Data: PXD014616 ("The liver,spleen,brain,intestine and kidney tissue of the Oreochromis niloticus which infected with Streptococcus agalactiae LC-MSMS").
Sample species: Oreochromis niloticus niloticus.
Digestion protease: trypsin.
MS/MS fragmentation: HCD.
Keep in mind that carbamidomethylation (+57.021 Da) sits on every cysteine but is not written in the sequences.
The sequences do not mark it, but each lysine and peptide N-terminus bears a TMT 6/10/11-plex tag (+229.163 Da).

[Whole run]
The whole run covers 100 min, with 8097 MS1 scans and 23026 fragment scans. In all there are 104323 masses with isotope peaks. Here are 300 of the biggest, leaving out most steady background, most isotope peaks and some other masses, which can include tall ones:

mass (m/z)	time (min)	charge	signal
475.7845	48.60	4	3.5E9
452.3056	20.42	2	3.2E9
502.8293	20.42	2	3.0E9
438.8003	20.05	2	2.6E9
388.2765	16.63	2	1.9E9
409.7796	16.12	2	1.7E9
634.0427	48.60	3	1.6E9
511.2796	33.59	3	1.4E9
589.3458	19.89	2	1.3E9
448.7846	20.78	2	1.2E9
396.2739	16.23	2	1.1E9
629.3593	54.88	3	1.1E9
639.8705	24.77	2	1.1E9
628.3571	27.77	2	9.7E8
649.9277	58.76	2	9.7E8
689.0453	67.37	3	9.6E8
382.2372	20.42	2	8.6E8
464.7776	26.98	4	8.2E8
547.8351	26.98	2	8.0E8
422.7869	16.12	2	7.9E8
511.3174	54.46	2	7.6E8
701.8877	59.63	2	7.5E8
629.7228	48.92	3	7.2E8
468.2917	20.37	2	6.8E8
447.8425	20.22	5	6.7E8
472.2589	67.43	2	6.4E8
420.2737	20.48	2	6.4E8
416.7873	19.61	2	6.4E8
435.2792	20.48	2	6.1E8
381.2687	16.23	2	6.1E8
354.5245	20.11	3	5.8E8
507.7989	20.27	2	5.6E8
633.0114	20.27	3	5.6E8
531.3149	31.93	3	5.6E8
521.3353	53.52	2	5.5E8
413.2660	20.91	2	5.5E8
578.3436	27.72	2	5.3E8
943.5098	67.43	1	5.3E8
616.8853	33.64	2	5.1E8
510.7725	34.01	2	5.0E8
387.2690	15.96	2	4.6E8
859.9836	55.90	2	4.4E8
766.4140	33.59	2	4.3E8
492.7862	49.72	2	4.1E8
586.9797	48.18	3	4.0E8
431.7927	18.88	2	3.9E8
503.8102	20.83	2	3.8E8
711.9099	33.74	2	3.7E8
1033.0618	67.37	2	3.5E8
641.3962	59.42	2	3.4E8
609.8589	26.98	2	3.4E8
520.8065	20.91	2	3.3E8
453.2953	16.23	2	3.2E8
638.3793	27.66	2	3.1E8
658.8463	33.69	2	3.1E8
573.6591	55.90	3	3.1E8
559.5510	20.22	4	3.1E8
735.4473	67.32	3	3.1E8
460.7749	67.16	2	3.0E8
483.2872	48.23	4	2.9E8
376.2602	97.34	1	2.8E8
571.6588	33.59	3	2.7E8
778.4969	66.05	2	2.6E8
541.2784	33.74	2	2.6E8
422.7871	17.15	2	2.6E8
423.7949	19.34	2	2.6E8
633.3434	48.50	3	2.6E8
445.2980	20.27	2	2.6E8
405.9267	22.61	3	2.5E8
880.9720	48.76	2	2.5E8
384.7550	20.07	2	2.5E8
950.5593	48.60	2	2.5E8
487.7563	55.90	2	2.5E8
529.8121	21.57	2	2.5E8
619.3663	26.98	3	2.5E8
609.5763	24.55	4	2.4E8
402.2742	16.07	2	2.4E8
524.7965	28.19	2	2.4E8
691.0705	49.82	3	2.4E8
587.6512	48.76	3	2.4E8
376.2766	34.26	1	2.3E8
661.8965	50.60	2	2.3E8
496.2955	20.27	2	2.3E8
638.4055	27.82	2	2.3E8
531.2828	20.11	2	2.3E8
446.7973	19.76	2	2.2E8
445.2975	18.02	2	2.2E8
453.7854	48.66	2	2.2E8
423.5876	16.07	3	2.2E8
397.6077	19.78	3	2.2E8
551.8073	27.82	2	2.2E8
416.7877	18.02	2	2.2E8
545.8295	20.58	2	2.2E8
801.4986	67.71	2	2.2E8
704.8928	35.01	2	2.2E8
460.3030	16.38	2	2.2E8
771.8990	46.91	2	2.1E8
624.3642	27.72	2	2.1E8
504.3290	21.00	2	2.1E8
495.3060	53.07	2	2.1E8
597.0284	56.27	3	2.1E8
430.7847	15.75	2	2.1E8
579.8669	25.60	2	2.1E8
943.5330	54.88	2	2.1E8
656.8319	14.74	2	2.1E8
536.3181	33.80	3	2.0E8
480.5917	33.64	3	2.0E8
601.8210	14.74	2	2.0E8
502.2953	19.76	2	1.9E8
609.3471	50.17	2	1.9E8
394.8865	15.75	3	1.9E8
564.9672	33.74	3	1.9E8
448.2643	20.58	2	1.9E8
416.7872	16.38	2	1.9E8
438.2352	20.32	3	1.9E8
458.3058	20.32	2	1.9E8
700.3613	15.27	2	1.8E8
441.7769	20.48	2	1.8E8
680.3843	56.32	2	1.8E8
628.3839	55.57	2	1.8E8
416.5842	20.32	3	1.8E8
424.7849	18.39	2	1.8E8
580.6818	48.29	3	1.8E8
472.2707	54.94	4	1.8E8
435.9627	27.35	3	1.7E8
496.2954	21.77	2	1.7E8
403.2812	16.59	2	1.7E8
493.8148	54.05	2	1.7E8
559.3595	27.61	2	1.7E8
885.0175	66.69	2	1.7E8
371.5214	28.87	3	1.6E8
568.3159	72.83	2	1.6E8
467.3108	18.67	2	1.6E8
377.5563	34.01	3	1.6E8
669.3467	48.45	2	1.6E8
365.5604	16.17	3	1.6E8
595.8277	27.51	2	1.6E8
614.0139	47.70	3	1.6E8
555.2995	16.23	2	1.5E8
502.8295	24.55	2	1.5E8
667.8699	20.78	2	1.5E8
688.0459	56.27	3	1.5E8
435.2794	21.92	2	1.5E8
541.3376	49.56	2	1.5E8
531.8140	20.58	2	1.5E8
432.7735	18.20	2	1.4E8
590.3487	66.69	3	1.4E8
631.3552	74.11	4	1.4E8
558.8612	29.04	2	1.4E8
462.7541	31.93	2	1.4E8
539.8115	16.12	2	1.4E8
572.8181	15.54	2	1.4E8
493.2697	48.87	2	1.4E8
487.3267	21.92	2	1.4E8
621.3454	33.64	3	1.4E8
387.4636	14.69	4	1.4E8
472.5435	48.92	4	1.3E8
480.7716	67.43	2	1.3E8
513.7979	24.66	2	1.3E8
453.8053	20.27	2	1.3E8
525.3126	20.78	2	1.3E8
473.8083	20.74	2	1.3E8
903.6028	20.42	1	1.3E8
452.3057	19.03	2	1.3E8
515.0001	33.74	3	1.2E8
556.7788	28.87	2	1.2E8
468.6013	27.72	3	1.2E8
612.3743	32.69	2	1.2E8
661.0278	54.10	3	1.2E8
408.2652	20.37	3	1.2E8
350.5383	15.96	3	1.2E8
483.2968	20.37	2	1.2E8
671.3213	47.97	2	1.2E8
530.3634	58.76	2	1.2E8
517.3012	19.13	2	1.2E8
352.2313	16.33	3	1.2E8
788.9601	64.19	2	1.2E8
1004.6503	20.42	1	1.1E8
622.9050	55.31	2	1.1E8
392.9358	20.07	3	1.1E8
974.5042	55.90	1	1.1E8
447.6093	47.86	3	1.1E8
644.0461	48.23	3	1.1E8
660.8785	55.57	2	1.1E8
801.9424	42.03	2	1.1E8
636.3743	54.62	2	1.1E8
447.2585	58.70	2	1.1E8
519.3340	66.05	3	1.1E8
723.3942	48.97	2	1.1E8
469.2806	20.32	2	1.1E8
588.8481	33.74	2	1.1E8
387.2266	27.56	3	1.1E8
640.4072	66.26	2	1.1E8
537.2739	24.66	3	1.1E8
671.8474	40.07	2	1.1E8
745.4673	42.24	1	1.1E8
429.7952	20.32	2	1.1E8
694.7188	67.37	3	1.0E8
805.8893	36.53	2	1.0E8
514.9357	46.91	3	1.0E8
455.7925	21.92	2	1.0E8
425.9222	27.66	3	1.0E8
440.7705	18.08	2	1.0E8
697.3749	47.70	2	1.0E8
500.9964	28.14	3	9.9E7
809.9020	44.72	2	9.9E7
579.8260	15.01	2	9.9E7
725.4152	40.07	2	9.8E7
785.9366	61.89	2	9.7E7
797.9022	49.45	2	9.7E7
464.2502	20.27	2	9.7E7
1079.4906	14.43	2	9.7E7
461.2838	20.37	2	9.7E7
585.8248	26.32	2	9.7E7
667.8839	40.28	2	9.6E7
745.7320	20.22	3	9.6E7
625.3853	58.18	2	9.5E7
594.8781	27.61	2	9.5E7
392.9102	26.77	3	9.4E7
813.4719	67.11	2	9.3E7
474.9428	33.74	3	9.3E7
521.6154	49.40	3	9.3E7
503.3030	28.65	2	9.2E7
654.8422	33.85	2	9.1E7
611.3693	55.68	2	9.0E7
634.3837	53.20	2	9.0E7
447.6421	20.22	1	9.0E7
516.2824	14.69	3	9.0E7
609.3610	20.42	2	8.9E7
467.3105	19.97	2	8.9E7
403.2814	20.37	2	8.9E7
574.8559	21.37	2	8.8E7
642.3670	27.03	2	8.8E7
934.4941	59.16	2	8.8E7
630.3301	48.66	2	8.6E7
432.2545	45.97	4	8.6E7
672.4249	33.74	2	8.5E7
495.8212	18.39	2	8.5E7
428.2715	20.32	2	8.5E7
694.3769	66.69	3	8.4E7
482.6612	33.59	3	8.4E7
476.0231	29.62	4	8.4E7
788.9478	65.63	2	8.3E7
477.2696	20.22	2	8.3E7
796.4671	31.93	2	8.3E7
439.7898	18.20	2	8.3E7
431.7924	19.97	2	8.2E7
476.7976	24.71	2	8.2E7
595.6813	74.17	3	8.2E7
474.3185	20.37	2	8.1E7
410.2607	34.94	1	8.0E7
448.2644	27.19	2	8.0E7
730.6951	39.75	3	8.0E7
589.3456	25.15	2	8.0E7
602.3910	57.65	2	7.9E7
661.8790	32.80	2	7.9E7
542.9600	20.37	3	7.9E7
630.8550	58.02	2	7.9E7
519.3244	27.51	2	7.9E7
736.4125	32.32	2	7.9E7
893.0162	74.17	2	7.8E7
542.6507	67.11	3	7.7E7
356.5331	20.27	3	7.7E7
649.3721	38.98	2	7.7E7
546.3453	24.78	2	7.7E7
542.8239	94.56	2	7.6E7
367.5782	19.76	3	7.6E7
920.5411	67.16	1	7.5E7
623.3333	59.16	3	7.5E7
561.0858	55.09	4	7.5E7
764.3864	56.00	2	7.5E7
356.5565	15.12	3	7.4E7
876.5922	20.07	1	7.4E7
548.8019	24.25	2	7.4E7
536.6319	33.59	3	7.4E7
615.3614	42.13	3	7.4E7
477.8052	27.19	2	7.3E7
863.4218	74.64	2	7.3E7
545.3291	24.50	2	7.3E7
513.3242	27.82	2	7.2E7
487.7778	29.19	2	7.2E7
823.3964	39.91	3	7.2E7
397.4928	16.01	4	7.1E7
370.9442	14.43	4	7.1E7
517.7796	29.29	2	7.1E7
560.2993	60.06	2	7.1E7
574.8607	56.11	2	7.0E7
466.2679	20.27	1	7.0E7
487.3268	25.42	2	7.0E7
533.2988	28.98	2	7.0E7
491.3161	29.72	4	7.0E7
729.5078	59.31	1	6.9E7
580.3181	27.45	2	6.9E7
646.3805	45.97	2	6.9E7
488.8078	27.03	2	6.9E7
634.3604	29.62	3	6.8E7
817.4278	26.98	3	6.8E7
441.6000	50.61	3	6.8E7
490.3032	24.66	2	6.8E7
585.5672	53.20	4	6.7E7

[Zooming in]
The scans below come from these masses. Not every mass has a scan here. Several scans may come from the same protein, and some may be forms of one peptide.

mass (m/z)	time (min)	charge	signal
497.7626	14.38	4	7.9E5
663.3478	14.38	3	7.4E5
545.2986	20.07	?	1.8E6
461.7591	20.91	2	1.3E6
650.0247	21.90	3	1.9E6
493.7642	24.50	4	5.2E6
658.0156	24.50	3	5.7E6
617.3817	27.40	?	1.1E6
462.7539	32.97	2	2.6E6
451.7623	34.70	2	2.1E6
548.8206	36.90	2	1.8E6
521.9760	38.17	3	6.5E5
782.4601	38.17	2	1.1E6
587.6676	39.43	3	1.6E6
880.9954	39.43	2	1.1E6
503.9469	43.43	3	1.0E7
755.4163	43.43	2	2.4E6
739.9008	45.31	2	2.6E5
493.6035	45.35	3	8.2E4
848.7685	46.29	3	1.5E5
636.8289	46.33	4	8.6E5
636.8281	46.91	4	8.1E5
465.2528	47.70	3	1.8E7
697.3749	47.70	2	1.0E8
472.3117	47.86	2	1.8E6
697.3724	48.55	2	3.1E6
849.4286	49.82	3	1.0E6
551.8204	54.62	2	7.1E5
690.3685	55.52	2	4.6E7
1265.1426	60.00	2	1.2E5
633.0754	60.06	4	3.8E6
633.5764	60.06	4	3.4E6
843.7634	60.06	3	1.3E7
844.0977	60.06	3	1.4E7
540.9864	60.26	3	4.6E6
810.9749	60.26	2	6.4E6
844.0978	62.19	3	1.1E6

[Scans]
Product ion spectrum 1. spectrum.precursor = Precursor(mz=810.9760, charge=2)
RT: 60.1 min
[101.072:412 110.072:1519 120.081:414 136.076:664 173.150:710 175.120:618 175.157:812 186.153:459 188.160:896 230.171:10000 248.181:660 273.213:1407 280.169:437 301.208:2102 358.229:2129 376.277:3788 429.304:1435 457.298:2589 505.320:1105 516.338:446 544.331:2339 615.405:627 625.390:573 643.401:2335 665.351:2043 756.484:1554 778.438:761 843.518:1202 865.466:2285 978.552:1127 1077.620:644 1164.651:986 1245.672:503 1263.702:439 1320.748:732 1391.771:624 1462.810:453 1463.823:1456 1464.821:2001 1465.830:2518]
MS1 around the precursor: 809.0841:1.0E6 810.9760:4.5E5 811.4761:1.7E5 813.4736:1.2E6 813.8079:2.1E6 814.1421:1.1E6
Interpreted peaks: 230.171 -> whole tag, 273.213 -> a1, 301.208 -> b1, 358.229 -> b2, 376.277 -> y1, 429.304 -> a3, 457.298 -> b3, 505.320 -> y2, 516.338 -> a4, 544.331 -> b4, 615.405 -> a5, 625.390 -> b5-H2O, 643.401 -> b5, 665.351 -> y3, 756.484 -> b6, 778.438 -> y4, 843.518 -> b7, 865.466 -> y5, 978.552 -> y6, 1077.620 -> y7, 1164.651 -> y8, 1245.672 -> b10, 1320.748 -> y10
Candidates, best first:
1) AGVSVLSLCEK (confidence 99%)

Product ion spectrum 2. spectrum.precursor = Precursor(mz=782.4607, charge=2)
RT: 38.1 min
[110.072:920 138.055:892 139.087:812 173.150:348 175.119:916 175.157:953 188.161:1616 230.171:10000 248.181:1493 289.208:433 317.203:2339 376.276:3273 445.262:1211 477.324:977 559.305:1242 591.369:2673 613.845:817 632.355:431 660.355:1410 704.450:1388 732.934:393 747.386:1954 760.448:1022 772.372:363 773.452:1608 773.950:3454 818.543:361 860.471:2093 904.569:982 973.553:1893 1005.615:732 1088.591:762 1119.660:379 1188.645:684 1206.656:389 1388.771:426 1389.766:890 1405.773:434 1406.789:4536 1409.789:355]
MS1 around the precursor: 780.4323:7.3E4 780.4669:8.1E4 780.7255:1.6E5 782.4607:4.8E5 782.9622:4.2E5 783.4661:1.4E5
Interpreted peaks: 230.171 -> whole tag, 289.208 -> a1, 317.203 -> b1, 376.276 -> y1, 445.262 -> b2, 477.324 -> y2, 559.305 -> b3, 591.369 -> y3, 632.355 -> a4, 660.355 -> b4, 704.450 -> y4, 747.386 -> b5, 773.452 -> precursor-H2O 2+, 773.950 -> precursor-NH3 2+, 860.471 -> b6, 904.569 -> y6, 973.553 -> b7, 1005.615 -> y7, 1119.660 -> y8, 1188.645 -> b9
Candidates, best first:
1) SQNTSLLNTK (confidence 70%)
2) SQNTSLINTK (confidence 25%)
Mass alone cannot separate the I and L versions.

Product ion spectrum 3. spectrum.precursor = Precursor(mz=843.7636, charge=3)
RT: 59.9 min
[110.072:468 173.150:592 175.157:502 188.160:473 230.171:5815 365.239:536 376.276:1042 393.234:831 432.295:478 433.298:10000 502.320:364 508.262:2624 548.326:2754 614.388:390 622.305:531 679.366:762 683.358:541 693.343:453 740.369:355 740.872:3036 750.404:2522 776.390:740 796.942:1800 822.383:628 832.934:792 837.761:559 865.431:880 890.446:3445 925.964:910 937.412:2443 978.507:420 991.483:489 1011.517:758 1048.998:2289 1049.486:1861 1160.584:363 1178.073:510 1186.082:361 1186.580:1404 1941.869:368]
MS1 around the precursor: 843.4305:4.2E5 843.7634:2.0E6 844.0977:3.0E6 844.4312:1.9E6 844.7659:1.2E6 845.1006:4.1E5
Interpreted peaks: 230.171 -> whole tag, 365.239 -> a1, 376.276 -> y1, 393.234 -> b1, 433.298 -> y2, 508.262 -> b2, 548.326 -> y3, 622.305 -> b3, 679.366 -> y4, 683.358 -> b8 2+, 693.343 -> b4, 740.872 -> b9 2+, 750.404 -> y5, 776.390 -> b10 2+, 796.942 -> y11 2+, 822.383 -> b5, 832.934 -> b11 2+, 837.761 -> precursor-H2O 3+, 865.431 -> y6, 890.446 -> b12 2+, 925.964 -> b13 2+, 937.412 -> b6, 978.507 -> y7, 991.483 -> b14 2+, 1011.517 -> y15 2+, 1048.998 -> b15 2+
Candidates, best first:
1) YDNAEDAKDALDAMN[+0.9840]GK (confidence 99%)

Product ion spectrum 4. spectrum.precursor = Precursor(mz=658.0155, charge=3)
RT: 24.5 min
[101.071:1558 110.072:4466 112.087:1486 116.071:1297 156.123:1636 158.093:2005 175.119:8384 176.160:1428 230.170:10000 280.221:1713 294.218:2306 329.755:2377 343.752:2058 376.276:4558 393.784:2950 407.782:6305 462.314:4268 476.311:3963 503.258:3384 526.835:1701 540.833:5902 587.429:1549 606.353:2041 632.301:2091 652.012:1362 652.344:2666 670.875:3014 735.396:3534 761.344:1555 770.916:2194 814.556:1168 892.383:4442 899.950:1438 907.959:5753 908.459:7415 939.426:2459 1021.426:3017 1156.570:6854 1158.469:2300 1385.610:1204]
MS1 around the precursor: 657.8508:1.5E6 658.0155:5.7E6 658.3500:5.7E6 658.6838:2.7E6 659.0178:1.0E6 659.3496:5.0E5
Interpreted peaks: 101.071 -> imm(Q), 110.072 -> imm(H), 112.087 -> imm(R-NH3), 158.093 -> y1-NH3, 175.119 -> y1, 230.170 -> whole tag, 294.218 -> b1 2+, 343.752 -> b2 2+, 407.782 -> b3 2+, 476.311 -> b4 2+, 503.258 -> y4, 540.833 -> b5 2+, 587.429 -> b1, 606.353 -> b6 2+, 632.301 -> y5, 652.012 -> precursor-H2O 3+, 652.344 -> precursor-NH3 3+, 670.875 -> b7 2+, 735.396 -> b8 2+, 761.344 -> y6, 770.916 -> b9 2+, 814.556 -> b3, 892.383 -> y7, 1021.426 -> y8, 1385.610 -> y11
Candidates, best first:
1) KVQHEMEEAQER (confidence 99%)

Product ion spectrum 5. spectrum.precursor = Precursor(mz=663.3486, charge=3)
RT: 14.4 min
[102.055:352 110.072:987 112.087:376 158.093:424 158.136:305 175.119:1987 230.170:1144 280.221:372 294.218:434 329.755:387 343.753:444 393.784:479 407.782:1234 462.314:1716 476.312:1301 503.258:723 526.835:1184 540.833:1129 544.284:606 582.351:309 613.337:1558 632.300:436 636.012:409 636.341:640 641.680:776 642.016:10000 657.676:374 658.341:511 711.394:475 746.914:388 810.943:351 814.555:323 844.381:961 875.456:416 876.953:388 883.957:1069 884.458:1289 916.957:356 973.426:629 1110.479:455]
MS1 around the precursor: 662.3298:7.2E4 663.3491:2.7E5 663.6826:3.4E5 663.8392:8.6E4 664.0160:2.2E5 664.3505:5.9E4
Compared with scan 4, this peptide measures about 16.00 Da heavier. Shared peaks include scan 4's b2 2+, b3, b3 2+, b4 2+, b5 2+, y1, y4 and y5.
Interpreted peaks: 102.055 -> imm(E), 110.072 -> imm(H), 112.087 -> imm(R-NH3), 158.093 -> y1-NH3, 175.119 -> y1, 230.170 -> whole tag, 294.218 -> b1 2+, 343.753 -> b2 2+, 407.782 -> b3 2+, 476.312 -> b4 2+, 503.258 -> y4, 540.833 -> b5 2+, 632.300 -> y5, 642.016 -> precursor-CH4SO 3+, 657.676 -> precursor-NH3 3+, 814.555 -> b3, 844.381 -> y7-CH4SO, 973.426 -> y8-CH4SO, 1110.479 -> y9-CH4SO
Candidates, best first:
1) KVQHEM[+15.9949]EEAQER (confidence 99%)

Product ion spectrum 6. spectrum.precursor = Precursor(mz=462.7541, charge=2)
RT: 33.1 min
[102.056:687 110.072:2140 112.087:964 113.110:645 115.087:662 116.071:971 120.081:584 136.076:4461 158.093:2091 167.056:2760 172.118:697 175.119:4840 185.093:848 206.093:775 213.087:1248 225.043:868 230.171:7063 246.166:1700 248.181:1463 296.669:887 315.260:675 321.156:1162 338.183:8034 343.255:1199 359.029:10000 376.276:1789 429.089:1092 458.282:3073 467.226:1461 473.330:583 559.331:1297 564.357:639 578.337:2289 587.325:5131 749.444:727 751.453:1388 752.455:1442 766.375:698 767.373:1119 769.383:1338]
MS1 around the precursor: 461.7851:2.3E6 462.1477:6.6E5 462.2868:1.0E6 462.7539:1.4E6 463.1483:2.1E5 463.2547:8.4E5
Interpreted peaks: none made
Candidates, best first: unassigned

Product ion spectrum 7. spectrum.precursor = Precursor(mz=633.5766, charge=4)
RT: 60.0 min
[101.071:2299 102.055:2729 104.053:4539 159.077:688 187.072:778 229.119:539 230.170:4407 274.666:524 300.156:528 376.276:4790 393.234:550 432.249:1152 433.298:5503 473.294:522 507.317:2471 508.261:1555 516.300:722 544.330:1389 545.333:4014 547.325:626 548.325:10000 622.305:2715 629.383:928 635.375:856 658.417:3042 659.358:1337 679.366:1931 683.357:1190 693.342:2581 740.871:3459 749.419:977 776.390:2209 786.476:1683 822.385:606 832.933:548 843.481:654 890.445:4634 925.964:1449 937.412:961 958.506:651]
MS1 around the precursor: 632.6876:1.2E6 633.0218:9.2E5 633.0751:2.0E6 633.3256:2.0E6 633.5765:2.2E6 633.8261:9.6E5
Interpreted peaks: 102.055 -> imm(E), 104.053 -> imm(M), 159.077 -> internal DA-CO, 187.072 -> internal DA, 229.119 -> internal LD, 230.170 -> whole tag, 274.666 -> y3 2+, 300.156 -> internal DAL, 376.276 -> y1, 393.234 -> b1, 433.298 -> y2, 473.294 -> internal KD, 508.261 -> b2, 544.330 -> internal DAK, 545.333 -> internal DAK 13C, 548.325 -> y3, 622.305 -> b3, 659.358 -> internal DAKD, 679.366 -> y4, 683.357 -> b8 2+, 693.342 -> b4, 740.871 -> b9 2+, 776.390 -> b10 2+, 822.385 -> b5, 832.933 -> b11 2+, 890.445 -> b12 2+, 925.964 -> b13 2+, 937.412 -> b6
Candidates, best first:
1) YDNAEDAKDALDAMN[+0.9840]GK with an M+2 precursor (confidence 90%)

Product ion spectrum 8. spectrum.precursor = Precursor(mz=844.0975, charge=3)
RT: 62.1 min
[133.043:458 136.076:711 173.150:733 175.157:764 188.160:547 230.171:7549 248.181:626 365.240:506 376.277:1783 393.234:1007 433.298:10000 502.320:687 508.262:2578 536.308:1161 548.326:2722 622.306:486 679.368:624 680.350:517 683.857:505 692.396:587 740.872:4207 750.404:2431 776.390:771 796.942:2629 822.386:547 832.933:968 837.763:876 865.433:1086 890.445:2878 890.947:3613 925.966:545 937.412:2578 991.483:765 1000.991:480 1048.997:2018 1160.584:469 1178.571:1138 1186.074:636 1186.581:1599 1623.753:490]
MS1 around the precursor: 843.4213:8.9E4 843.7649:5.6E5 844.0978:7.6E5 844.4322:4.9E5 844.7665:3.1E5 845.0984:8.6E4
Interpreted peaks: 136.076 -> imm(Y), 230.171 -> whole tag, 365.240 -> a1, 376.277 -> y1, 393.234 -> b1, 433.298 -> y2, 508.262 -> b2, 548.326 -> y3, 622.306 -> b3, 679.368 -> y4, 740.872 -> b9 2+, 750.404 -> y5, 776.390 -> b10 2+, 796.942 -> y11 2+, 822.386 -> b5, 832.933 -> b11 2+, 837.763 -> precursor-H2O 3+, 865.433 -> y6, 890.445 -> b12 2+, 890.947 -> b12 2+ 13C, 925.966 -> b13 2+, 937.412 -> b6, 991.483 -> b14 2+, 1048.997 -> b15 2+
Candidates, best first:
1) YDNAEDAKDALDAMN[+0.9840]GK with an M+1 precursor (confidence 90%)

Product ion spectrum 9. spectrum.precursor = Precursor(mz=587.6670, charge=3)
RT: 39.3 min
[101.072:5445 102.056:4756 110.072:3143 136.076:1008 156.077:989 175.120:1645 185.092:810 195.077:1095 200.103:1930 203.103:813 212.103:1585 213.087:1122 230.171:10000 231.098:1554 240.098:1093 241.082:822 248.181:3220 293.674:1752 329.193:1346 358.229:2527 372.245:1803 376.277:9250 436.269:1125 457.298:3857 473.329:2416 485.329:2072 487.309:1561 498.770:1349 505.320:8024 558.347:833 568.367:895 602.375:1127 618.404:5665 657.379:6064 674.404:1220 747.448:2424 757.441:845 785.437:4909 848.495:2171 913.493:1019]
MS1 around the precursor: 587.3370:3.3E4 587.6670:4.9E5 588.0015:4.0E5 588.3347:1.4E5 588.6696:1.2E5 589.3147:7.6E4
Interpreted peaks: 101.072 -> imm(Q), 102.056 -> imm(E), 200.103 -> internal AQ, 203.103 -> internal TE-CO, 213.087 -> internal TE-H2O, 230.171 -> whole tag, 231.098 -> internal TE, 358.229 -> b1, 376.277 -> y1, 457.298 -> b2, 487.309 -> y2-H2O, 505.320 -> y2, 558.347 -> a3, 618.404 -> y3, 657.379 -> b4, 747.448 -> y4, 757.441 -> a5, 785.437 -> b5, 848.495 -> y5, 913.493 -> b6
Candidates, best first:
1) QVEAQQTELEK (confidence 99%)

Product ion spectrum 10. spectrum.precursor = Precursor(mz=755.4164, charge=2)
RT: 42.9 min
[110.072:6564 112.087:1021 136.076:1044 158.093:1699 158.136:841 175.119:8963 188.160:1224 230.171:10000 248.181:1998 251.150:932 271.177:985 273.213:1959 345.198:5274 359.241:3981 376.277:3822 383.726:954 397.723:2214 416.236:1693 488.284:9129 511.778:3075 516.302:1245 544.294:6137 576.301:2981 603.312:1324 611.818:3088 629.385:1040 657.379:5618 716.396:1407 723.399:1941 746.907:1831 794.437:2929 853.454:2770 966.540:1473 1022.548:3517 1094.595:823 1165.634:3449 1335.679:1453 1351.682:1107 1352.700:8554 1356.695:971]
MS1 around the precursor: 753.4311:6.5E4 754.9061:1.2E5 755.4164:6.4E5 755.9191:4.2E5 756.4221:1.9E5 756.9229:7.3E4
Interpreted peaks: 110.072 -> imm(H), 112.087 -> imm(R-NH3), 158.093 -> y1-NH3, 175.119 -> y1, 230.171 -> whole tag, 251.150 -> internal LH, 271.177 -> y2-NH3, 345.198 -> b1, 359.241 -> y3, 397.723 -> b5 2+, 416.236 -> b2, 488.284 -> y4, 511.778 -> b7 2+, 516.302 -> a3, 544.294 -> b3, 576.301 -> b8 2+, 603.312 -> y5, 611.818 -> b9 2+, 629.385 -> a4, 657.379 -> b4, 716.396 -> y6, 746.907 -> precursor-NH3 2+, 794.437 -> b5, 853.454 -> y7, 966.540 -> y8, 1022.548 -> b7, 1094.595 -> y9, 1165.634 -> y10
Candidates, best first:
1) DAQLHLDEAIR (confidence 99%)

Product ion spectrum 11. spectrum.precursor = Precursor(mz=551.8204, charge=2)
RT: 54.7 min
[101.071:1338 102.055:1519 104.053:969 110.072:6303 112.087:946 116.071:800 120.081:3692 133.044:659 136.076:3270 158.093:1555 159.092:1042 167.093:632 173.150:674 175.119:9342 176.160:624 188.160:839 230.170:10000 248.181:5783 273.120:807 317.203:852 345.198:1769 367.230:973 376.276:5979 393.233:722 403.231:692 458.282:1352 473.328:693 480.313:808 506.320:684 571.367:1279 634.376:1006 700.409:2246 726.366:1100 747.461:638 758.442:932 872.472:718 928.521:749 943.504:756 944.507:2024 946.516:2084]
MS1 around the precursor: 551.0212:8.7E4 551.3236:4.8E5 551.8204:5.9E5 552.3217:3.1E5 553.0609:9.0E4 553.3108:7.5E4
Interpreted peaks: 102.055 -> imm(E), 112.087 -> imm(R-NH3), 158.093 -> y1-NH3, 175.119 -> y1, 230.170 -> whole tag, 273.120 -> y2-NH3, 317.203 -> a1, 345.198 -> b1, 403.231 -> y3, 458.282 -> b2, 571.367 -> b3, 700.409 -> b4, 758.442 -> y6, 928.521 -> b6
Candidates, best first:
1) DLLEIDR (confidence 55%)

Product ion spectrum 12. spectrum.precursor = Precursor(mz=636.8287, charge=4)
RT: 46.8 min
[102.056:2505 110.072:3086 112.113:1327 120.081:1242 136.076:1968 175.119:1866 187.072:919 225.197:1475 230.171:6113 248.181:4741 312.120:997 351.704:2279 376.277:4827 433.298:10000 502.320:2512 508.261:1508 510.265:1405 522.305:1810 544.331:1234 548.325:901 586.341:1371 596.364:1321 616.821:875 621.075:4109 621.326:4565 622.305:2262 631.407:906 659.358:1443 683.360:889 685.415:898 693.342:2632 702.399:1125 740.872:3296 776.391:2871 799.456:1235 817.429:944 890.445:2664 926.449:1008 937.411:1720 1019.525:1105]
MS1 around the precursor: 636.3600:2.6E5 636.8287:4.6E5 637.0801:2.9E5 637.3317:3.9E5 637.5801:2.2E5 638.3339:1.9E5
Against scan 3, this peptide measures about 15.02 Da heavier. Recurring here: that scan's b4, b6, b8 2+, b9 2+, b10 2+, b12 2+, y1 and y2.
Interpreted peaks: 102.056 -> imm(E), 136.076 -> imm(Y), 230.171 -> whole tag, 376.277 -> y1, 433.298 -> y2, 508.261 -> b2, 544.331 -> internal DAK, 622.305 -> b3, 659.358 -> internal DAKD, 683.360 -> b8 2+, 693.342 -> b4, 740.872 -> b9 2+, 776.391 -> b10 2+, 890.445 -> b12 2+, 937.411 -> b6
Candidates, best first:
1) YDNAEDAKDALDAM[+15.9949]NGK (confidence 99%)

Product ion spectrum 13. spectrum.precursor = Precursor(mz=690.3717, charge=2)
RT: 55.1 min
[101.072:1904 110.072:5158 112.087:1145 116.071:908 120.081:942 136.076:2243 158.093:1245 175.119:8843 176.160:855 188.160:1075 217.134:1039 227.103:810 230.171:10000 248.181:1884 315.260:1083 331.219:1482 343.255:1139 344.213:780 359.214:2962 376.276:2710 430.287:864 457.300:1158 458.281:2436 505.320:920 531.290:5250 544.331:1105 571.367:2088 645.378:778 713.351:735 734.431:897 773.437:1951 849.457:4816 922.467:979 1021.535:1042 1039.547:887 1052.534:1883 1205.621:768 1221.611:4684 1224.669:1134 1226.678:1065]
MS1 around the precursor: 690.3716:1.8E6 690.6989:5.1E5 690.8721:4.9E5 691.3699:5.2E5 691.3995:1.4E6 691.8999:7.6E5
Interpreted peaks: 101.072 -> imm(Q), 112.087 -> imm(R-NH3), 136.076 -> imm(Y), 158.093 -> y1-NH3, 175.119 -> y1, 230.171 -> whole tag, 331.219 -> a1, 359.214 -> b1, 430.287 -> a2, 458.281 -> b2, 531.290 -> y4, 571.367 -> b3, 734.431 -> b4, 849.457 -> b5, 922.467 -> y7, 1021.535 -> y8, 1205.621 -> b8
Candidates, best first:
1) EVLYDLQDR (confidence 99%)
Probably mixed in: NISTQPFPELHCGALR [z=3] - 457.300 -> b2, 544.331 -> b3, 645.378 -> b4, 713.351 -> y6, 773.437 -> b5, 1052.534 -> y9

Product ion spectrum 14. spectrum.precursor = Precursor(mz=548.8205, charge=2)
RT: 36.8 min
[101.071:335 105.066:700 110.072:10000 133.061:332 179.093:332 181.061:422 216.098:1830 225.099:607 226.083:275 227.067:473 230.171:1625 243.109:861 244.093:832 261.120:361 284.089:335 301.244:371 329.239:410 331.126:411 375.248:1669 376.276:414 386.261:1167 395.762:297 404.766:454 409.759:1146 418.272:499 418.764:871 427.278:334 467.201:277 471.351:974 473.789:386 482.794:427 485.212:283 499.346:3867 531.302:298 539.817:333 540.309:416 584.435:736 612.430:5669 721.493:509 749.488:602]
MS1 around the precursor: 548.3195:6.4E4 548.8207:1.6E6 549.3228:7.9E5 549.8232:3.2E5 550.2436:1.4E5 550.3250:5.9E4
Interpreted peaks: 101.071 -> imm(Q), 110.072 -> imm(H), 133.061 -> y1, 216.098 -> internal SQ, 225.099 -> internal HS, 230.171 -> whole tag, 243.109 -> y4 2+, 244.093 -> y2-NH3, 261.120 -> y2, 301.244 -> a1, 329.239 -> b1, 331.126 -> y3-NH3, 375.248 -> b5 2+, 386.261 -> b2, 409.759 -> b6-H2O 2+, 418.764 -> b6 2+, 467.201 -> y4-H2O, 471.351 -> a3, 473.789 -> b7-H2O 2+, 482.794 -> b7 2+, 485.212 -> y4, 499.346 -> b3, 539.817 -> precursor-H2O 2+, 540.309 -> precursor-NH3 2+, 584.435 -> a4, 612.430 -> b4, 721.493 -> a5, 749.488 -> b5
Candidates, best first:
1) VGLLHSQN (confidence 99%)

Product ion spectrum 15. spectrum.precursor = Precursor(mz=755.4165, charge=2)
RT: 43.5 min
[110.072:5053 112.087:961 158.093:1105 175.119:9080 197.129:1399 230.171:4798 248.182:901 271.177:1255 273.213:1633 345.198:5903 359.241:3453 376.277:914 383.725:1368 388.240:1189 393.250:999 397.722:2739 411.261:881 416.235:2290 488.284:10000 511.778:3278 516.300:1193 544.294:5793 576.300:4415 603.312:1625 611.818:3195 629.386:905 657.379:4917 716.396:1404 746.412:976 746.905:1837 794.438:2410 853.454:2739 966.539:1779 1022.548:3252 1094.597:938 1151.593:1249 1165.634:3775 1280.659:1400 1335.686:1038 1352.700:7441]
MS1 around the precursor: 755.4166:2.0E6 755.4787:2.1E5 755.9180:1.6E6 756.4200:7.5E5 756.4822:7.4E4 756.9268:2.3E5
The same precursor as scan 10. The peaks in common include that scan's y3, y4, y5, y6, y7, y8, y9 and y10.
Interpreted peaks: 110.072 -> imm(H), 112.087 -> imm(R-NH3), 158.093 -> y1-NH3, 175.119 -> y1, 230.171 -> whole tag, 271.177 -> y2-NH3, 345.198 -> b1, 359.241 -> y3, 388.240 -> a2, 397.722 -> b5 2+, 416.235 -> b2, 488.284 -> y4, 511.778 -> b7 2+, 516.300 -> a3, 544.294 -> b3, 576.300 -> b8 2+, 603.312 -> y5, 611.818 -> b9 2+, 629.386 -> a4, 657.379 -> b4, 716.396 -> y6, 746.412 -> precursor-H2O 2+, 746.905 -> precursor-NH3 2+, 794.438 -> b5, 853.454 -> y7, 966.539 -> y8, 1022.548 -> b7, 1094.597 -> y9, 1151.593 -> b8, 1165.634 -> y10
Candidates, best first:
1) DAQLHLDEAIR (confidence 99%)

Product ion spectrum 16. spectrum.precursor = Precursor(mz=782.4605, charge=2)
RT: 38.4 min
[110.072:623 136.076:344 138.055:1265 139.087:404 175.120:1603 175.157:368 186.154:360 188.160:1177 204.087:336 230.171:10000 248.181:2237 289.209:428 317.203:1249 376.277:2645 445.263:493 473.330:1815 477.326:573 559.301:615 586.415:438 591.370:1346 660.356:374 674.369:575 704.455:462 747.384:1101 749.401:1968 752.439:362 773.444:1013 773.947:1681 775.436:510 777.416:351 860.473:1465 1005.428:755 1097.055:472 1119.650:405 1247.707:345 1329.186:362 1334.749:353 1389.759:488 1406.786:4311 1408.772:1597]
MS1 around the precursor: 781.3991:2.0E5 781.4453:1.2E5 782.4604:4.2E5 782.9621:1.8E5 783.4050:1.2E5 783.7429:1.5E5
Interpreted peaks: 230.171 -> whole tag, 289.209 -> a1, 317.203 -> b1, 376.277 -> y1, 445.263 -> b2, 477.326 -> y2, 559.301 -> b3, 591.370 -> y3, 660.356 -> b4, 704.455 -> y4, 747.384 -> b5, 773.947 -> precursor-NH3 2+, 860.473 -> b6, 1119.650 -> y8, 1247.707 -> y9
Candidates, best first:
1) SQNTSLLNTK (confidence 70%)
2) SQNTSLINTK (confidence 25%)
Mass alone cannot separate the I and L versions.

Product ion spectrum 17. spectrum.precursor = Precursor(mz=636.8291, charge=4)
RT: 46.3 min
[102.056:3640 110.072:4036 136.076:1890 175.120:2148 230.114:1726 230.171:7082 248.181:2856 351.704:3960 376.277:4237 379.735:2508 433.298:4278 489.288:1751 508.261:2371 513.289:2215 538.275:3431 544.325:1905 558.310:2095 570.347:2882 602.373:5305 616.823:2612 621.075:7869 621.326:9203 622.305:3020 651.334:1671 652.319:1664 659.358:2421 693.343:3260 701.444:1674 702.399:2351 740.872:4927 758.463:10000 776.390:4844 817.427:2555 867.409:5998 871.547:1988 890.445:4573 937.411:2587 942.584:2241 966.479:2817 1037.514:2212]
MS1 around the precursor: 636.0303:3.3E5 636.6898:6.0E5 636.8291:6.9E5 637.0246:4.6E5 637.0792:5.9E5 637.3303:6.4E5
Same precursor as scan 12. Recurring here: scan 12's b3, b4, b6, b9 2+, b10 2+, b12 2+, y1 and y2.
Interpreted peaks: 102.056 -> imm(E), 136.076 -> imm(Y), 230.171 -> whole tag, 376.277 -> y1, 433.298 -> y2, 508.261 -> b2, 622.305 -> b3, 659.358 -> internal DAKD, 693.343 -> b4, 740.872 -> b9 2+, 776.390 -> b10 2+, 890.445 -> b12 2+, 937.411 -> b6
Candidates, best first:
1) YDNAEDAKDALDAM[+15.9949]NGK (confidence 99%)
Probably mixed in: TTGLVGLAVSQNPHER [z=3] - 175.120 -> y1, 489.288 -> b3, 538.275 -> y4, 602.373 -> b4, 652.319 -> y5, 701.444 -> b5, 758.463 -> b6, 867.409 -> y7, 871.547 -> b7, 942.584 -> b8, 966.479 -> y8, 1037.514 -> y9

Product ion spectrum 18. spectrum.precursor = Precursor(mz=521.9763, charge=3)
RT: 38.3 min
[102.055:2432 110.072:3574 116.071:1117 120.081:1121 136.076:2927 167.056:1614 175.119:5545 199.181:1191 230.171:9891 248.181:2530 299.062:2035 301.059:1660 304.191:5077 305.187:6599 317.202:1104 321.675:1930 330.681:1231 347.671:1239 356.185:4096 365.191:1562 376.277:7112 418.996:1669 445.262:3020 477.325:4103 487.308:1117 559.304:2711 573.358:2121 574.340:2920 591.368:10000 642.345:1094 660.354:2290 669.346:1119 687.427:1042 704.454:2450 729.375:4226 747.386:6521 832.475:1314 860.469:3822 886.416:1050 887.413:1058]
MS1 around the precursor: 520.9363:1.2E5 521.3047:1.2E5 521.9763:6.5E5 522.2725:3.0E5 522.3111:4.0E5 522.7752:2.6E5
Interpreted peaks: 230.171 -> whole tag, 317.202 -> b1, 376.277 -> y1, 445.262 -> b2, 477.325 -> y2, 559.304 -> b3, 573.358 -> y3-H2O, 574.340 -> y3-NH3, 591.368 -> y3, 642.345 -> b4-H2O, 660.354 -> b4, 687.427 -> y4-NH3, 704.454 -> y4, 729.375 -> b5-H2O, 747.386 -> b5, 832.475 -> a6, 860.469 -> b6
Candidates, best first:
1) SQNTSLLNTK (confidence 70%)
2) SQNTSLINTK (confidence 25%)
Mass alone cannot separate the I and L versions.

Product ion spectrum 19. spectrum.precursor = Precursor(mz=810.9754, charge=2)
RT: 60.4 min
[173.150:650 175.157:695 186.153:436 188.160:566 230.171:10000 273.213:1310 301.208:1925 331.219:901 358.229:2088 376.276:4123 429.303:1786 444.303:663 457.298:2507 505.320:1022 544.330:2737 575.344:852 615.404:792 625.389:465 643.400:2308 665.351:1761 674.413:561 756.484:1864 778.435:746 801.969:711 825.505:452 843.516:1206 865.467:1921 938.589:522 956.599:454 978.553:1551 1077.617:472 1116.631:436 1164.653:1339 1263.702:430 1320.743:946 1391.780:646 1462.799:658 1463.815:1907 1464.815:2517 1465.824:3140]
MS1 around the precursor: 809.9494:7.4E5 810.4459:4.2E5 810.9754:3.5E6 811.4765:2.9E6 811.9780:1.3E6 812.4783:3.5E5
Same precursor as scan 1 and at about the same time. The peaks in common include scan 1's y2, y3, y4, y5, y6, y7, y8 and y10.
Interpreted peaks: 230.171 -> whole tag, 273.213 -> a1, 301.208 -> b1, 358.229 -> b2, 376.276 -> y1, 429.303 -> a3, 457.298 -> b3, 505.320 -> y2, 544.330 -> b4, 615.404 -> a5, 625.389 -> b5-H2O, 643.400 -> b5, 665.351 -> y3, 756.484 -> b6, 778.435 -> y4, 801.969 -> precursor-H2O 2+, 825.505 -> b7-H2O, 843.516 -> b7, 865.467 -> y5, 938.589 -> b8-H2O, 956.599 -> b8, 978.553 -> y6, 1077.617 -> y7, 1116.631 -> b9, 1164.653 -> y8, 1320.743 -> y10
Candidates, best first:
1) AGVSVLSLCEK (confidence 99%)

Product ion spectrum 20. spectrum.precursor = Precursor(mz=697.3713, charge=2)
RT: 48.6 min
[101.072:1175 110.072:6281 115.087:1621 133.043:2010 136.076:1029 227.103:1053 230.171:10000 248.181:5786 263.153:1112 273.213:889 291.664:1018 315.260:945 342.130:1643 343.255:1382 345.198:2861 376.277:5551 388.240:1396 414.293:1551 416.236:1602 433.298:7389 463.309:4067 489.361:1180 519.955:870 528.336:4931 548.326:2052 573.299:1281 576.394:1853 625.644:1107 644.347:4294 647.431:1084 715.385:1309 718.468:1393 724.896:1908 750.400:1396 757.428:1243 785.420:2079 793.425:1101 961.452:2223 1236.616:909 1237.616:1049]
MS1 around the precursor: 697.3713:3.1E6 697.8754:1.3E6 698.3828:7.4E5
Relative to scan 3, this peptide measures about 1135.54 Da lighter. The peaks in common include that scan's y1, y2, y3 and y5.
Interpreted peaks: 230.171 -> whole tag, 345.198 -> b1, 376.277 -> y1, 388.240 -> a2, 416.236 -> b2, 433.298 -> y2, 548.326 -> y3, 644.347 -> b4, 715.385 -> b5, 750.400 -> y5, 961.452 -> b7
Candidates, best first:
1) DALDAMN[+0.9840]GK (confidence 90%)

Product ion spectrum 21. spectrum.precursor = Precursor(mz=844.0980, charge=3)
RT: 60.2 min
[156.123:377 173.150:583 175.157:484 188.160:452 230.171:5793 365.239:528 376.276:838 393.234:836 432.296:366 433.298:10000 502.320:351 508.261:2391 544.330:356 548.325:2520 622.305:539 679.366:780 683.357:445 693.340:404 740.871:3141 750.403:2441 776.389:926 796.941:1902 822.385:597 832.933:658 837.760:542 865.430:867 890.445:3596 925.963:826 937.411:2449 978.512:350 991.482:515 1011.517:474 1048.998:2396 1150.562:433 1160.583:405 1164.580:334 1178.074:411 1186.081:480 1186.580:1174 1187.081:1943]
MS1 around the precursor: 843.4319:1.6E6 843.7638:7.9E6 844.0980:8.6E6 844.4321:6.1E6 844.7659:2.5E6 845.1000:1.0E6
Interpreted peaks: 230.171 -> whole tag, 365.239 -> a1, 376.276 -> y1, 393.234 -> b1, 433.298 -> y2, 508.261 -> b2, 544.330 -> internal DAK, 548.325 -> y3, 622.305 -> b3, 679.366 -> y4, 683.357 -> b8 2+, 693.340 -> b4, 740.871 -> b9 2+, 750.403 -> y5, 776.389 -> b10 2+, 796.941 -> y11 2+, 822.385 -> b5, 832.933 -> b11 2+, 837.760 -> precursor-H2O 3+, 865.430 -> y6, 890.445 -> b12 2+, 925.963 -> b13 2+, 937.411 -> b6, 978.512 -> y7, 991.482 -> b14 2+, 1011.517 -> y15 2+, 1048.998 -> b15 2+, 1164.580 -> y9
Candidates, best first:
1) YDNAEDAKDALDAMN[+0.9840]GK with an M+1 precursor (confidence 90%)

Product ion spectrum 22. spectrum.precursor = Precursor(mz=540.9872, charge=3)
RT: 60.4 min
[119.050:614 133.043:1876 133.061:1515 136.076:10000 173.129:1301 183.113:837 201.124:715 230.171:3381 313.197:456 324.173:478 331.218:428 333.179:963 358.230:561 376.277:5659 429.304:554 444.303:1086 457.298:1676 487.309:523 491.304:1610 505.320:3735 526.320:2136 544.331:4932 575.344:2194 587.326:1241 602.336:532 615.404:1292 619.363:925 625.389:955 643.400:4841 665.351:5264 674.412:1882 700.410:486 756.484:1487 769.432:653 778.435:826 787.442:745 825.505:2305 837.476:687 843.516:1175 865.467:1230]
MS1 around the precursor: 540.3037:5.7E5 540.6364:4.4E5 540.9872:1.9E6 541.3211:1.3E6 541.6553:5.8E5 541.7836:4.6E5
The same neutral mass as scan 1, at another charge and at about the same time. Shared peaks include scan 1's b5, b6, b7, y1, y2, y3, y4 and y5.
Interpreted peaks: 133.043 -> imm(C(cam)), 173.129 -> internal LS-CO, 183.113 -> internal LS-H2O, 201.124 -> internal LS, 230.171 -> whole tag, 324.173 -> y3-H2O 2+, 333.179 -> y3 2+, 358.230 -> b2, 376.277 -> y1, 429.304 -> a3, 457.298 -> b3, 487.309 -> y2-H2O, 505.320 -> y2, 526.320 -> b4-H2O, 544.331 -> b4, 615.404 -> a5, 625.389 -> b5-H2O, 643.400 -> b5, 665.351 -> y3, 756.484 -> b6, 778.435 -> y4, 825.505 -> b7-H2O, 843.516 -> b7, 865.467 -> y5
Candidates, best first:
1) AGVSVLSLCEK (confidence 99%)

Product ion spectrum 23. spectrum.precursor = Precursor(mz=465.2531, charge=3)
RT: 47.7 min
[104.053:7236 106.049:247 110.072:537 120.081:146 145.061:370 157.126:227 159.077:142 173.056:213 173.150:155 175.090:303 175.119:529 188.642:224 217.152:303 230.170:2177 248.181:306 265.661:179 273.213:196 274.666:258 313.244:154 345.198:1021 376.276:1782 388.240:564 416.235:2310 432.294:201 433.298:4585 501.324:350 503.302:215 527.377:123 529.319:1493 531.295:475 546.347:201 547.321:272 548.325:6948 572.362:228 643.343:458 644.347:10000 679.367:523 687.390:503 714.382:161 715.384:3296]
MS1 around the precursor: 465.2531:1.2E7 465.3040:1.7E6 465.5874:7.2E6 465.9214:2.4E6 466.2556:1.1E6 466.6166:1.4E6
The same neutral mass as scan 20, at another charge. Recurring here: that scan's b1, b2, b4, b5, y1, y2 and y3.
Interpreted peaks: 104.053 -> imm(M), 145.061 -> internal N[+0.9840]G-CO, 173.056 -> internal N[+0.9840]G, 188.642 -> y1 2+, 217.152 -> y2 2+, 230.170 -> whole tag, 274.666 -> y3 2+, 345.198 -> b1, 376.276 -> y1, 388.240 -> a2, 416.235 -> b2, 433.298 -> y2, 501.324 -> a3, 529.319 -> b3, 531.295 -> y3-NH3, 548.325 -> y3, 644.347 -> b4, 679.367 -> y4, 687.390 -> a5, 715.384 -> b5
Candidates, best first:
1) DALDAMN[+0.9840]GK (confidence 99%)

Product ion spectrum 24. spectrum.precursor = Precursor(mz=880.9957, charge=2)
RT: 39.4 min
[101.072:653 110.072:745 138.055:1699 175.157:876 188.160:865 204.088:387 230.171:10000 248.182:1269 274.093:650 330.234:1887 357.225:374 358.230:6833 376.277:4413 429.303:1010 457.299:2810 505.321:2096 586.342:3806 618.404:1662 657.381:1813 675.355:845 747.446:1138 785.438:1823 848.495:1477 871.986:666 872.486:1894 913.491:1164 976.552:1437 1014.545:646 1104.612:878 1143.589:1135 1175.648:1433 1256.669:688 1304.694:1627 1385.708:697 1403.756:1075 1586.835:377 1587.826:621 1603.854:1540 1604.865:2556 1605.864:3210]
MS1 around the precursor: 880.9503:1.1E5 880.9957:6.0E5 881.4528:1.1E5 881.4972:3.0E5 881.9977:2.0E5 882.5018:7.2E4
Same neutral mass as scan 9, at another charge and at about the same time. The peaks in common include that scan's b4, b5, b6, y1, y2, y3, y4 and y5.
Interpreted peaks: 101.072 -> imm(Q), 230.171 -> whole tag, 330.234 -> a1, 358.230 -> b1, 376.277 -> y1, 429.303 -> a2, 457.299 -> b2, 505.321 -> y2, 586.342 -> b3, 618.404 -> y3, 657.381 -> b4, 747.446 -> y4, 785.438 -> b5, 848.495 -> y5, 871.986 -> precursor-H2O 2+, 872.486 -> precursor-NH3 2+, 913.491 -> b6, 976.552 -> y6, 1014.545 -> b7, 1104.612 -> y7, 1143.589 -> b8, 1175.648 -> y8, 1256.669 -> b9, 1304.694 -> y9, 1385.708 -> b10, 1403.756 -> y10
Candidates, best first:
1) QVEAQQTELEK (confidence 99%)

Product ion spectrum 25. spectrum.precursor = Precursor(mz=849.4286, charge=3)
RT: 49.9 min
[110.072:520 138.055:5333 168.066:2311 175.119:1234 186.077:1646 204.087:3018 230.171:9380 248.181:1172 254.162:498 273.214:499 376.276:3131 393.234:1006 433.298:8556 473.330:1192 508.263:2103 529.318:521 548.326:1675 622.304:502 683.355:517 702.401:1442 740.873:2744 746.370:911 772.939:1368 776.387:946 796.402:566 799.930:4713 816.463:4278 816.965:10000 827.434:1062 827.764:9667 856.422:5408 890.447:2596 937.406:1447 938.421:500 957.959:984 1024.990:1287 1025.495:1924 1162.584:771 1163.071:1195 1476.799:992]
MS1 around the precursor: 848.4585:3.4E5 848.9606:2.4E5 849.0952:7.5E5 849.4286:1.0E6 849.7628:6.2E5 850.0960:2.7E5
Interpreted peaks: 230.171 -> whole tag, 376.276 -> y1, 393.234 -> b1, 433.298 -> y2, 508.263 -> b2, 548.326 -> y3, 622.304 -> b3, 683.355 -> b8 2+, 702.401 -> y5-CH4SO, 740.873 -> b9 2+, 776.387 -> b10 2+, 827.764 -> precursor-CH4SO 3+, 890.447 -> b12 2+, 937.406 -> b6
Candidates, best first:
1) YDNAEDAKDALDAM[+15.9949]N[+0.9840]GK with an M+1 precursor (confidence 90%)

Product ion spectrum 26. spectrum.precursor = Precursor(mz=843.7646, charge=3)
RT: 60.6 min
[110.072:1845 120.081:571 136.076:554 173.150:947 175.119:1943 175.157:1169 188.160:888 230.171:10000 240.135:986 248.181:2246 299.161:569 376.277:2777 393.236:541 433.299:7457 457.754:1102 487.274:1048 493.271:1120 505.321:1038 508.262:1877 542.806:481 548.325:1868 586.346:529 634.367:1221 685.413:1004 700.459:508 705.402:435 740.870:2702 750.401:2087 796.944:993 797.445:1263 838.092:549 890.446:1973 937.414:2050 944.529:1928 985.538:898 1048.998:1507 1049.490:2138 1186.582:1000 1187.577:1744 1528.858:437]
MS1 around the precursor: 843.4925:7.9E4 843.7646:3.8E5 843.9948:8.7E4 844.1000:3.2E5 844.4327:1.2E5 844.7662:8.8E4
Same precursor as scan 3. The peaks in common include scan 3's b9 2+, b12 2+, b15 2+, y1, y2, y3, y5 and y11 2+.
Interpreted peaks: 136.076 -> imm(Y), 230.171 -> whole tag, 376.277 -> y1, 393.236 -> b1, 433.299 -> y2, 508.262 -> b2, 548.325 -> y3, 740.870 -> b9 2+, 750.401 -> y5, 796.944 -> y11 2+, 797.445 -> y11 2+ 13C, 838.092 -> precursor-NH3 3+, 890.446 -> b12 2+, 937.414 -> b6, 1048.998 -> b15 2+
Candidates, best first:
1) YDNAEDAKDALDAMN[+0.9840]GK (confidence 99%)

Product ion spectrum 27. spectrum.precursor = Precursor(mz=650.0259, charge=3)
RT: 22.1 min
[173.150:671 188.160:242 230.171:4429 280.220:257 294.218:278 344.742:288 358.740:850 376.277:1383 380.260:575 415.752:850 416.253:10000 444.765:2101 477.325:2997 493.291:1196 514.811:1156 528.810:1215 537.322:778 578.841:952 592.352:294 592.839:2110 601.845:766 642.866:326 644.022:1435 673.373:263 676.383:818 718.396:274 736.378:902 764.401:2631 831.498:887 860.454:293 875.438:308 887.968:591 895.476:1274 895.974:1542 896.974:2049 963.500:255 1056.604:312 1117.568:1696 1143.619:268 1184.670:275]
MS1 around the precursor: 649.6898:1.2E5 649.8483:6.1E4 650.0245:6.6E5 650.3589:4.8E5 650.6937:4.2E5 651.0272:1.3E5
Interpreted peaks: none made
Candidates, best first: no confident match

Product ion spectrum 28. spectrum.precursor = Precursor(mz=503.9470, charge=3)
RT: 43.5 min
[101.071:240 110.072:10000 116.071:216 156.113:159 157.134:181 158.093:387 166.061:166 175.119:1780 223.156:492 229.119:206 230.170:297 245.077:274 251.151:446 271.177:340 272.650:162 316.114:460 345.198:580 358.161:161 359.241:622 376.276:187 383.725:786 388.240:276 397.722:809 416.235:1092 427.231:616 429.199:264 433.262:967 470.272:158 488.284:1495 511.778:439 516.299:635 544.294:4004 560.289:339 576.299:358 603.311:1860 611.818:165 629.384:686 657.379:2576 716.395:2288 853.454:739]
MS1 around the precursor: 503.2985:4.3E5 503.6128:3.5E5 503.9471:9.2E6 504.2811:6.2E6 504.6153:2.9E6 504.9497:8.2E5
Same neutral mass as scan 15, in a different charge state and at about the same time. The peaks in common include that scan's b8 2+, b9 2+, y1, y3, y4, y5, y6 and y7.
Interpreted peaks: 101.071 -> imm(Q), 110.072 -> imm(H), 158.093 -> y1-NH3, 175.119 -> y1, 223.156 -> internal LH-CO, 229.119 -> internal LD, 230.170 -> whole tag, 245.077 -> internal DE, 251.151 -> internal LH, 271.177 -> y2-NH3, 316.114 -> internal DEA, 345.198 -> b1, 358.161 -> internal LDE, 359.241 -> y3, 388.240 -> a2, 397.722 -> b5 2+, 416.235 -> b2, 427.231 -> y7 2+, 429.199 -> internal LDEA, 470.272 -> y4-H2O, 488.284 -> y4, 511.778 -> b7 2+, 516.299 -> a3, 544.294 -> b3, 576.299 -> b8 2+, 603.311 -> y5, 611.818 -> b9 2+, 629.384 -> a4, 657.379 -> b4, 716.395 -> y6, 853.454 -> y7
Candidates, best first:
1) DAQLHLDEAIR (confidence 99%)

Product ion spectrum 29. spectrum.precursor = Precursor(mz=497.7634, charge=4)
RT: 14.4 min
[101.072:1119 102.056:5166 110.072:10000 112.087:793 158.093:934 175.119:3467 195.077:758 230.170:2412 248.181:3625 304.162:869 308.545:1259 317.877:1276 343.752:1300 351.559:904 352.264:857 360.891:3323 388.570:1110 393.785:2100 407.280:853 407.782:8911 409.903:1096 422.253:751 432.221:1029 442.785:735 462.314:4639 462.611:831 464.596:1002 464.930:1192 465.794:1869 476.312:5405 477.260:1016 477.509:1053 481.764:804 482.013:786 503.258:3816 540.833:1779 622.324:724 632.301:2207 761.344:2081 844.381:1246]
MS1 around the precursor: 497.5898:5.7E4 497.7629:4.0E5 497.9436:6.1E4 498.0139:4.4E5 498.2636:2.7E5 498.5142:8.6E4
The same neutral mass as scan 5, in a different charge state and at about the same time. The peaks in common include that scan's b2 2+, b3 2+, b4 2+, b5 2+, y1, y4 and y5.
Interpreted peaks: 101.072 -> imm(Q), 102.056 -> imm(E), 110.072 -> imm(H), 112.087 -> imm(R-NH3), 158.093 -> y1-NH3, 175.119 -> y1, 230.170 -> whole tag, 304.162 -> y2, 317.877 -> b4 3+, 343.752 -> b2 2+, 360.891 -> b5 3+, 407.782 -> b3 2+, 409.903 -> b6 3+, 432.221 -> y3, 476.312 -> b4 2+, 481.764 -> precursor-CH4SO 4+, 482.013 -> precursor-CH4SO 4+ 13C, 503.258 -> y4, 540.833 -> b5 2+, 632.301 -> y5, 761.344 -> y6, 844.381 -> y7-CH4SO
Candidates, best first:
1) KVQHEM[+15.9949]EEAQER (confidence 99%)

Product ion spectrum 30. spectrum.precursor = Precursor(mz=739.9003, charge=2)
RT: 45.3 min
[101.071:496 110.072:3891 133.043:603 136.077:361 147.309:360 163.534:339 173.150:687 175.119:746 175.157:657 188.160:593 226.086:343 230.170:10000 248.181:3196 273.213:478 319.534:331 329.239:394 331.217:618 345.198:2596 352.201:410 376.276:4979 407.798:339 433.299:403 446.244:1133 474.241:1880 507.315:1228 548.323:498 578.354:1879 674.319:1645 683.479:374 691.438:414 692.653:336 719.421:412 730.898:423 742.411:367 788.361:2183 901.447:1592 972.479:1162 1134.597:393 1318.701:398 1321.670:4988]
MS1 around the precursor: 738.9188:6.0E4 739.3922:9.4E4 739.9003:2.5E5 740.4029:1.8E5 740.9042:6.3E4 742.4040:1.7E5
Interpreted peaks: 230.170 -> whole tag, 345.198 -> b1, 376.276 -> y1, 446.244 -> a2, 474.241 -> b2, 507.315 -> y2, 578.354 -> y3, 674.319 -> b4, 691.438 -> y4, 730.898 -> precursor-H2O 2+, 788.361 -> b5, 901.447 -> b6, 972.479 -> b7, 1134.597 -> y8
Candidates, best first:
1) DEAENLAMK (confidence 99%)

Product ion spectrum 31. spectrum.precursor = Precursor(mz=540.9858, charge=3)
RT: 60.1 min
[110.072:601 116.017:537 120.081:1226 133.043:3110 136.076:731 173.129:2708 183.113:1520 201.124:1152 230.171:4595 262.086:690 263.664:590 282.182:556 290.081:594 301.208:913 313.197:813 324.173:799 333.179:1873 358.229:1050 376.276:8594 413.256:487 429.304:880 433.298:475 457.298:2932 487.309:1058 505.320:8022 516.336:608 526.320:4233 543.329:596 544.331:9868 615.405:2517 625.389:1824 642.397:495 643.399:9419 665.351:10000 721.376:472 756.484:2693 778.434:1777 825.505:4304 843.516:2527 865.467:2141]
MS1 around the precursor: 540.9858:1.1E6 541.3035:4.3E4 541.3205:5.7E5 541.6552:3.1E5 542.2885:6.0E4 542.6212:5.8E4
The same neutral mass as scan 19, at another charge and at about the same time. The peaks in common include that scan's b5, b6, b7, y1, y2, y3, y4 and y5.
Interpreted peaks: 133.043 -> imm(C(cam)), 173.129 -> internal LS-CO, 183.113 -> internal LS-H2O, 201.124 -> internal LS, 230.171 -> whole tag, 262.086 -> internal CE-CO, 290.081 -> internal CE, 301.208 -> b1, 324.173 -> y3-H2O 2+, 333.179 -> y3 2+, 358.229 -> b2, 376.276 -> y1, 429.304 -> a3, 457.298 -> b3, 487.309 -> y2-H2O, 505.320 -> y2, 516.336 -> a4, 526.320 -> b4-H2O, 544.331 -> b4, 615.405 -> a5, 625.389 -> b5-H2O, 643.399 -> b5, 665.351 -> y3, 756.484 -> b6, 778.434 -> y4, 825.505 -> b7-H2O, 843.516 -> b7, 865.467 -> y5
Candidates, best first:
1) AGVSVLSLCEK (confidence 99%)

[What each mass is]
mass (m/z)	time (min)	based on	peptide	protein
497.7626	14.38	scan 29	KVQHEM[+15.9949]EEAQER	Myosin, heavy chain b (A0A669BWI2)
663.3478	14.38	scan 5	KVQHEM[+15.9949]EEAQER	Myosin, heavy chain b (A0A669BWI2)
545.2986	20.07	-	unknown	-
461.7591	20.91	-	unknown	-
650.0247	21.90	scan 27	unknown	-
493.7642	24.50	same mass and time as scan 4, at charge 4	KVQHEMEEAQER	Myosin, heavy chain b (A0A669BWI2)
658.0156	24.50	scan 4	KVQHEMEEAQER	Myosin, heavy chain b (A0A669BWI2)
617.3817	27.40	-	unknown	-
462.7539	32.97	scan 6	unknown	-
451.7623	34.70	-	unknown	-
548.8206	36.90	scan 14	VGLLHSQN	Myosin, heavy chain b (A0A669BWI2)
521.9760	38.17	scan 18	SQNTSLLNTK (I or L uncertain)	Myosin, heavy chain b (A0A669BWI2)
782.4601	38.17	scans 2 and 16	SQNTSLLNTK (I or L uncertain)	Myosin, heavy chain b (A0A669BWI2)
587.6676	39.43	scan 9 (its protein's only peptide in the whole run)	QVEAQQTELEK	mmrn2a (rests on one peptide)
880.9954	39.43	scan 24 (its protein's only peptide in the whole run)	QVEAQQTELEK	mmrn2a (rests on one peptide)
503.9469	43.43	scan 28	DAQLHLDEAIR	Myosin, heavy chain b (A0A669BWI2)
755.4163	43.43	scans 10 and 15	DAQLHLDEAIR	Myosin, heavy chain b (A0A669BWI2)
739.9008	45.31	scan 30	DEAENLAMK	Myosin, heavy chain b (A0A669BWI2)
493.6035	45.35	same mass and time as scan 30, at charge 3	DEAENLAMK	Myosin, heavy chain b (A0A669BWI2)
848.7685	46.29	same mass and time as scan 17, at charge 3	YDNAEDAKDALDAM[+15.9949]NGK	cirbpa
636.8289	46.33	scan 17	YDNAEDAKDALDAM[+15.9949]NGK	cirbpa
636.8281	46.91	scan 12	YDNAEDAKDALDAM[+15.9949]NGK	cirbpa
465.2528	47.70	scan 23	DALDAMN[+0.9840]GK	cirbpa
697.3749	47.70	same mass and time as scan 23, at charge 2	DALDAMN[+0.9840]GK	cirbpa
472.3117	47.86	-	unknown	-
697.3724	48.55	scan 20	DALDAMN[+0.9840]GK	cirbpa
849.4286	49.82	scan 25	YDNAEDAKDALDAM[+15.9949]N[+0.9840]GK with an M+1 precursor	cirbpa
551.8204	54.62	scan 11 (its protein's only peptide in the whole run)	DLLEIDR (uncertain)	CPSF1, if the peptide is right (rests on one peptide)
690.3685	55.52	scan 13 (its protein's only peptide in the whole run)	EVLYDLQDR	SHMT2 (rests on one peptide)
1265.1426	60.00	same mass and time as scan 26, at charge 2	YDNAEDAKDALDAMN[+0.9840]GK	cirbpa
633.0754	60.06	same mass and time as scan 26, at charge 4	YDNAEDAKDALDAMN[+0.9840]GK	cirbpa
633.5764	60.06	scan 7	YDNAEDAKDALDAMN[+0.9840]GK with an M+2 precursor	cirbpa
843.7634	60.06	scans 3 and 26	YDNAEDAKDALDAMN[+0.9840]GK	cirbpa
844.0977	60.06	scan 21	YDNAEDAKDALDAMN[+0.9840]GK with an M+1 precursor	cirbpa
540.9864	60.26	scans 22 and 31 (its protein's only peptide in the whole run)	AGVSVLSLCEK	pa2g4b (rests on one peptide)
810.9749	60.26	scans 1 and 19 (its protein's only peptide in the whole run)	AGVSVLSLCEK	pa2g4b (rests on one peptide)
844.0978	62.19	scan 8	YDNAEDAKDALDAMN[+0.9840]GK with an M+1 precursor	cirbpa

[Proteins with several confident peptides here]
- Scans 2, 4, 5, 10, 14, 15, 16, 18, 28, 29 and 30: 5 peptides of Myosin, heavy chain b (LOC100701798, A0A669BWI2). These scans cover residues 1654-1664, 1715-1729, 1800-1808 and 1900-1911 of its 1937 residues.
- Scans 3, 7, 8, 12, 17, 20, 21, 23, 25 and 26: 2 peptides of Cold inducible RNA binding protein a (cirbpa, I3JV94). These scans cover residues 53-69 of its 176 residues.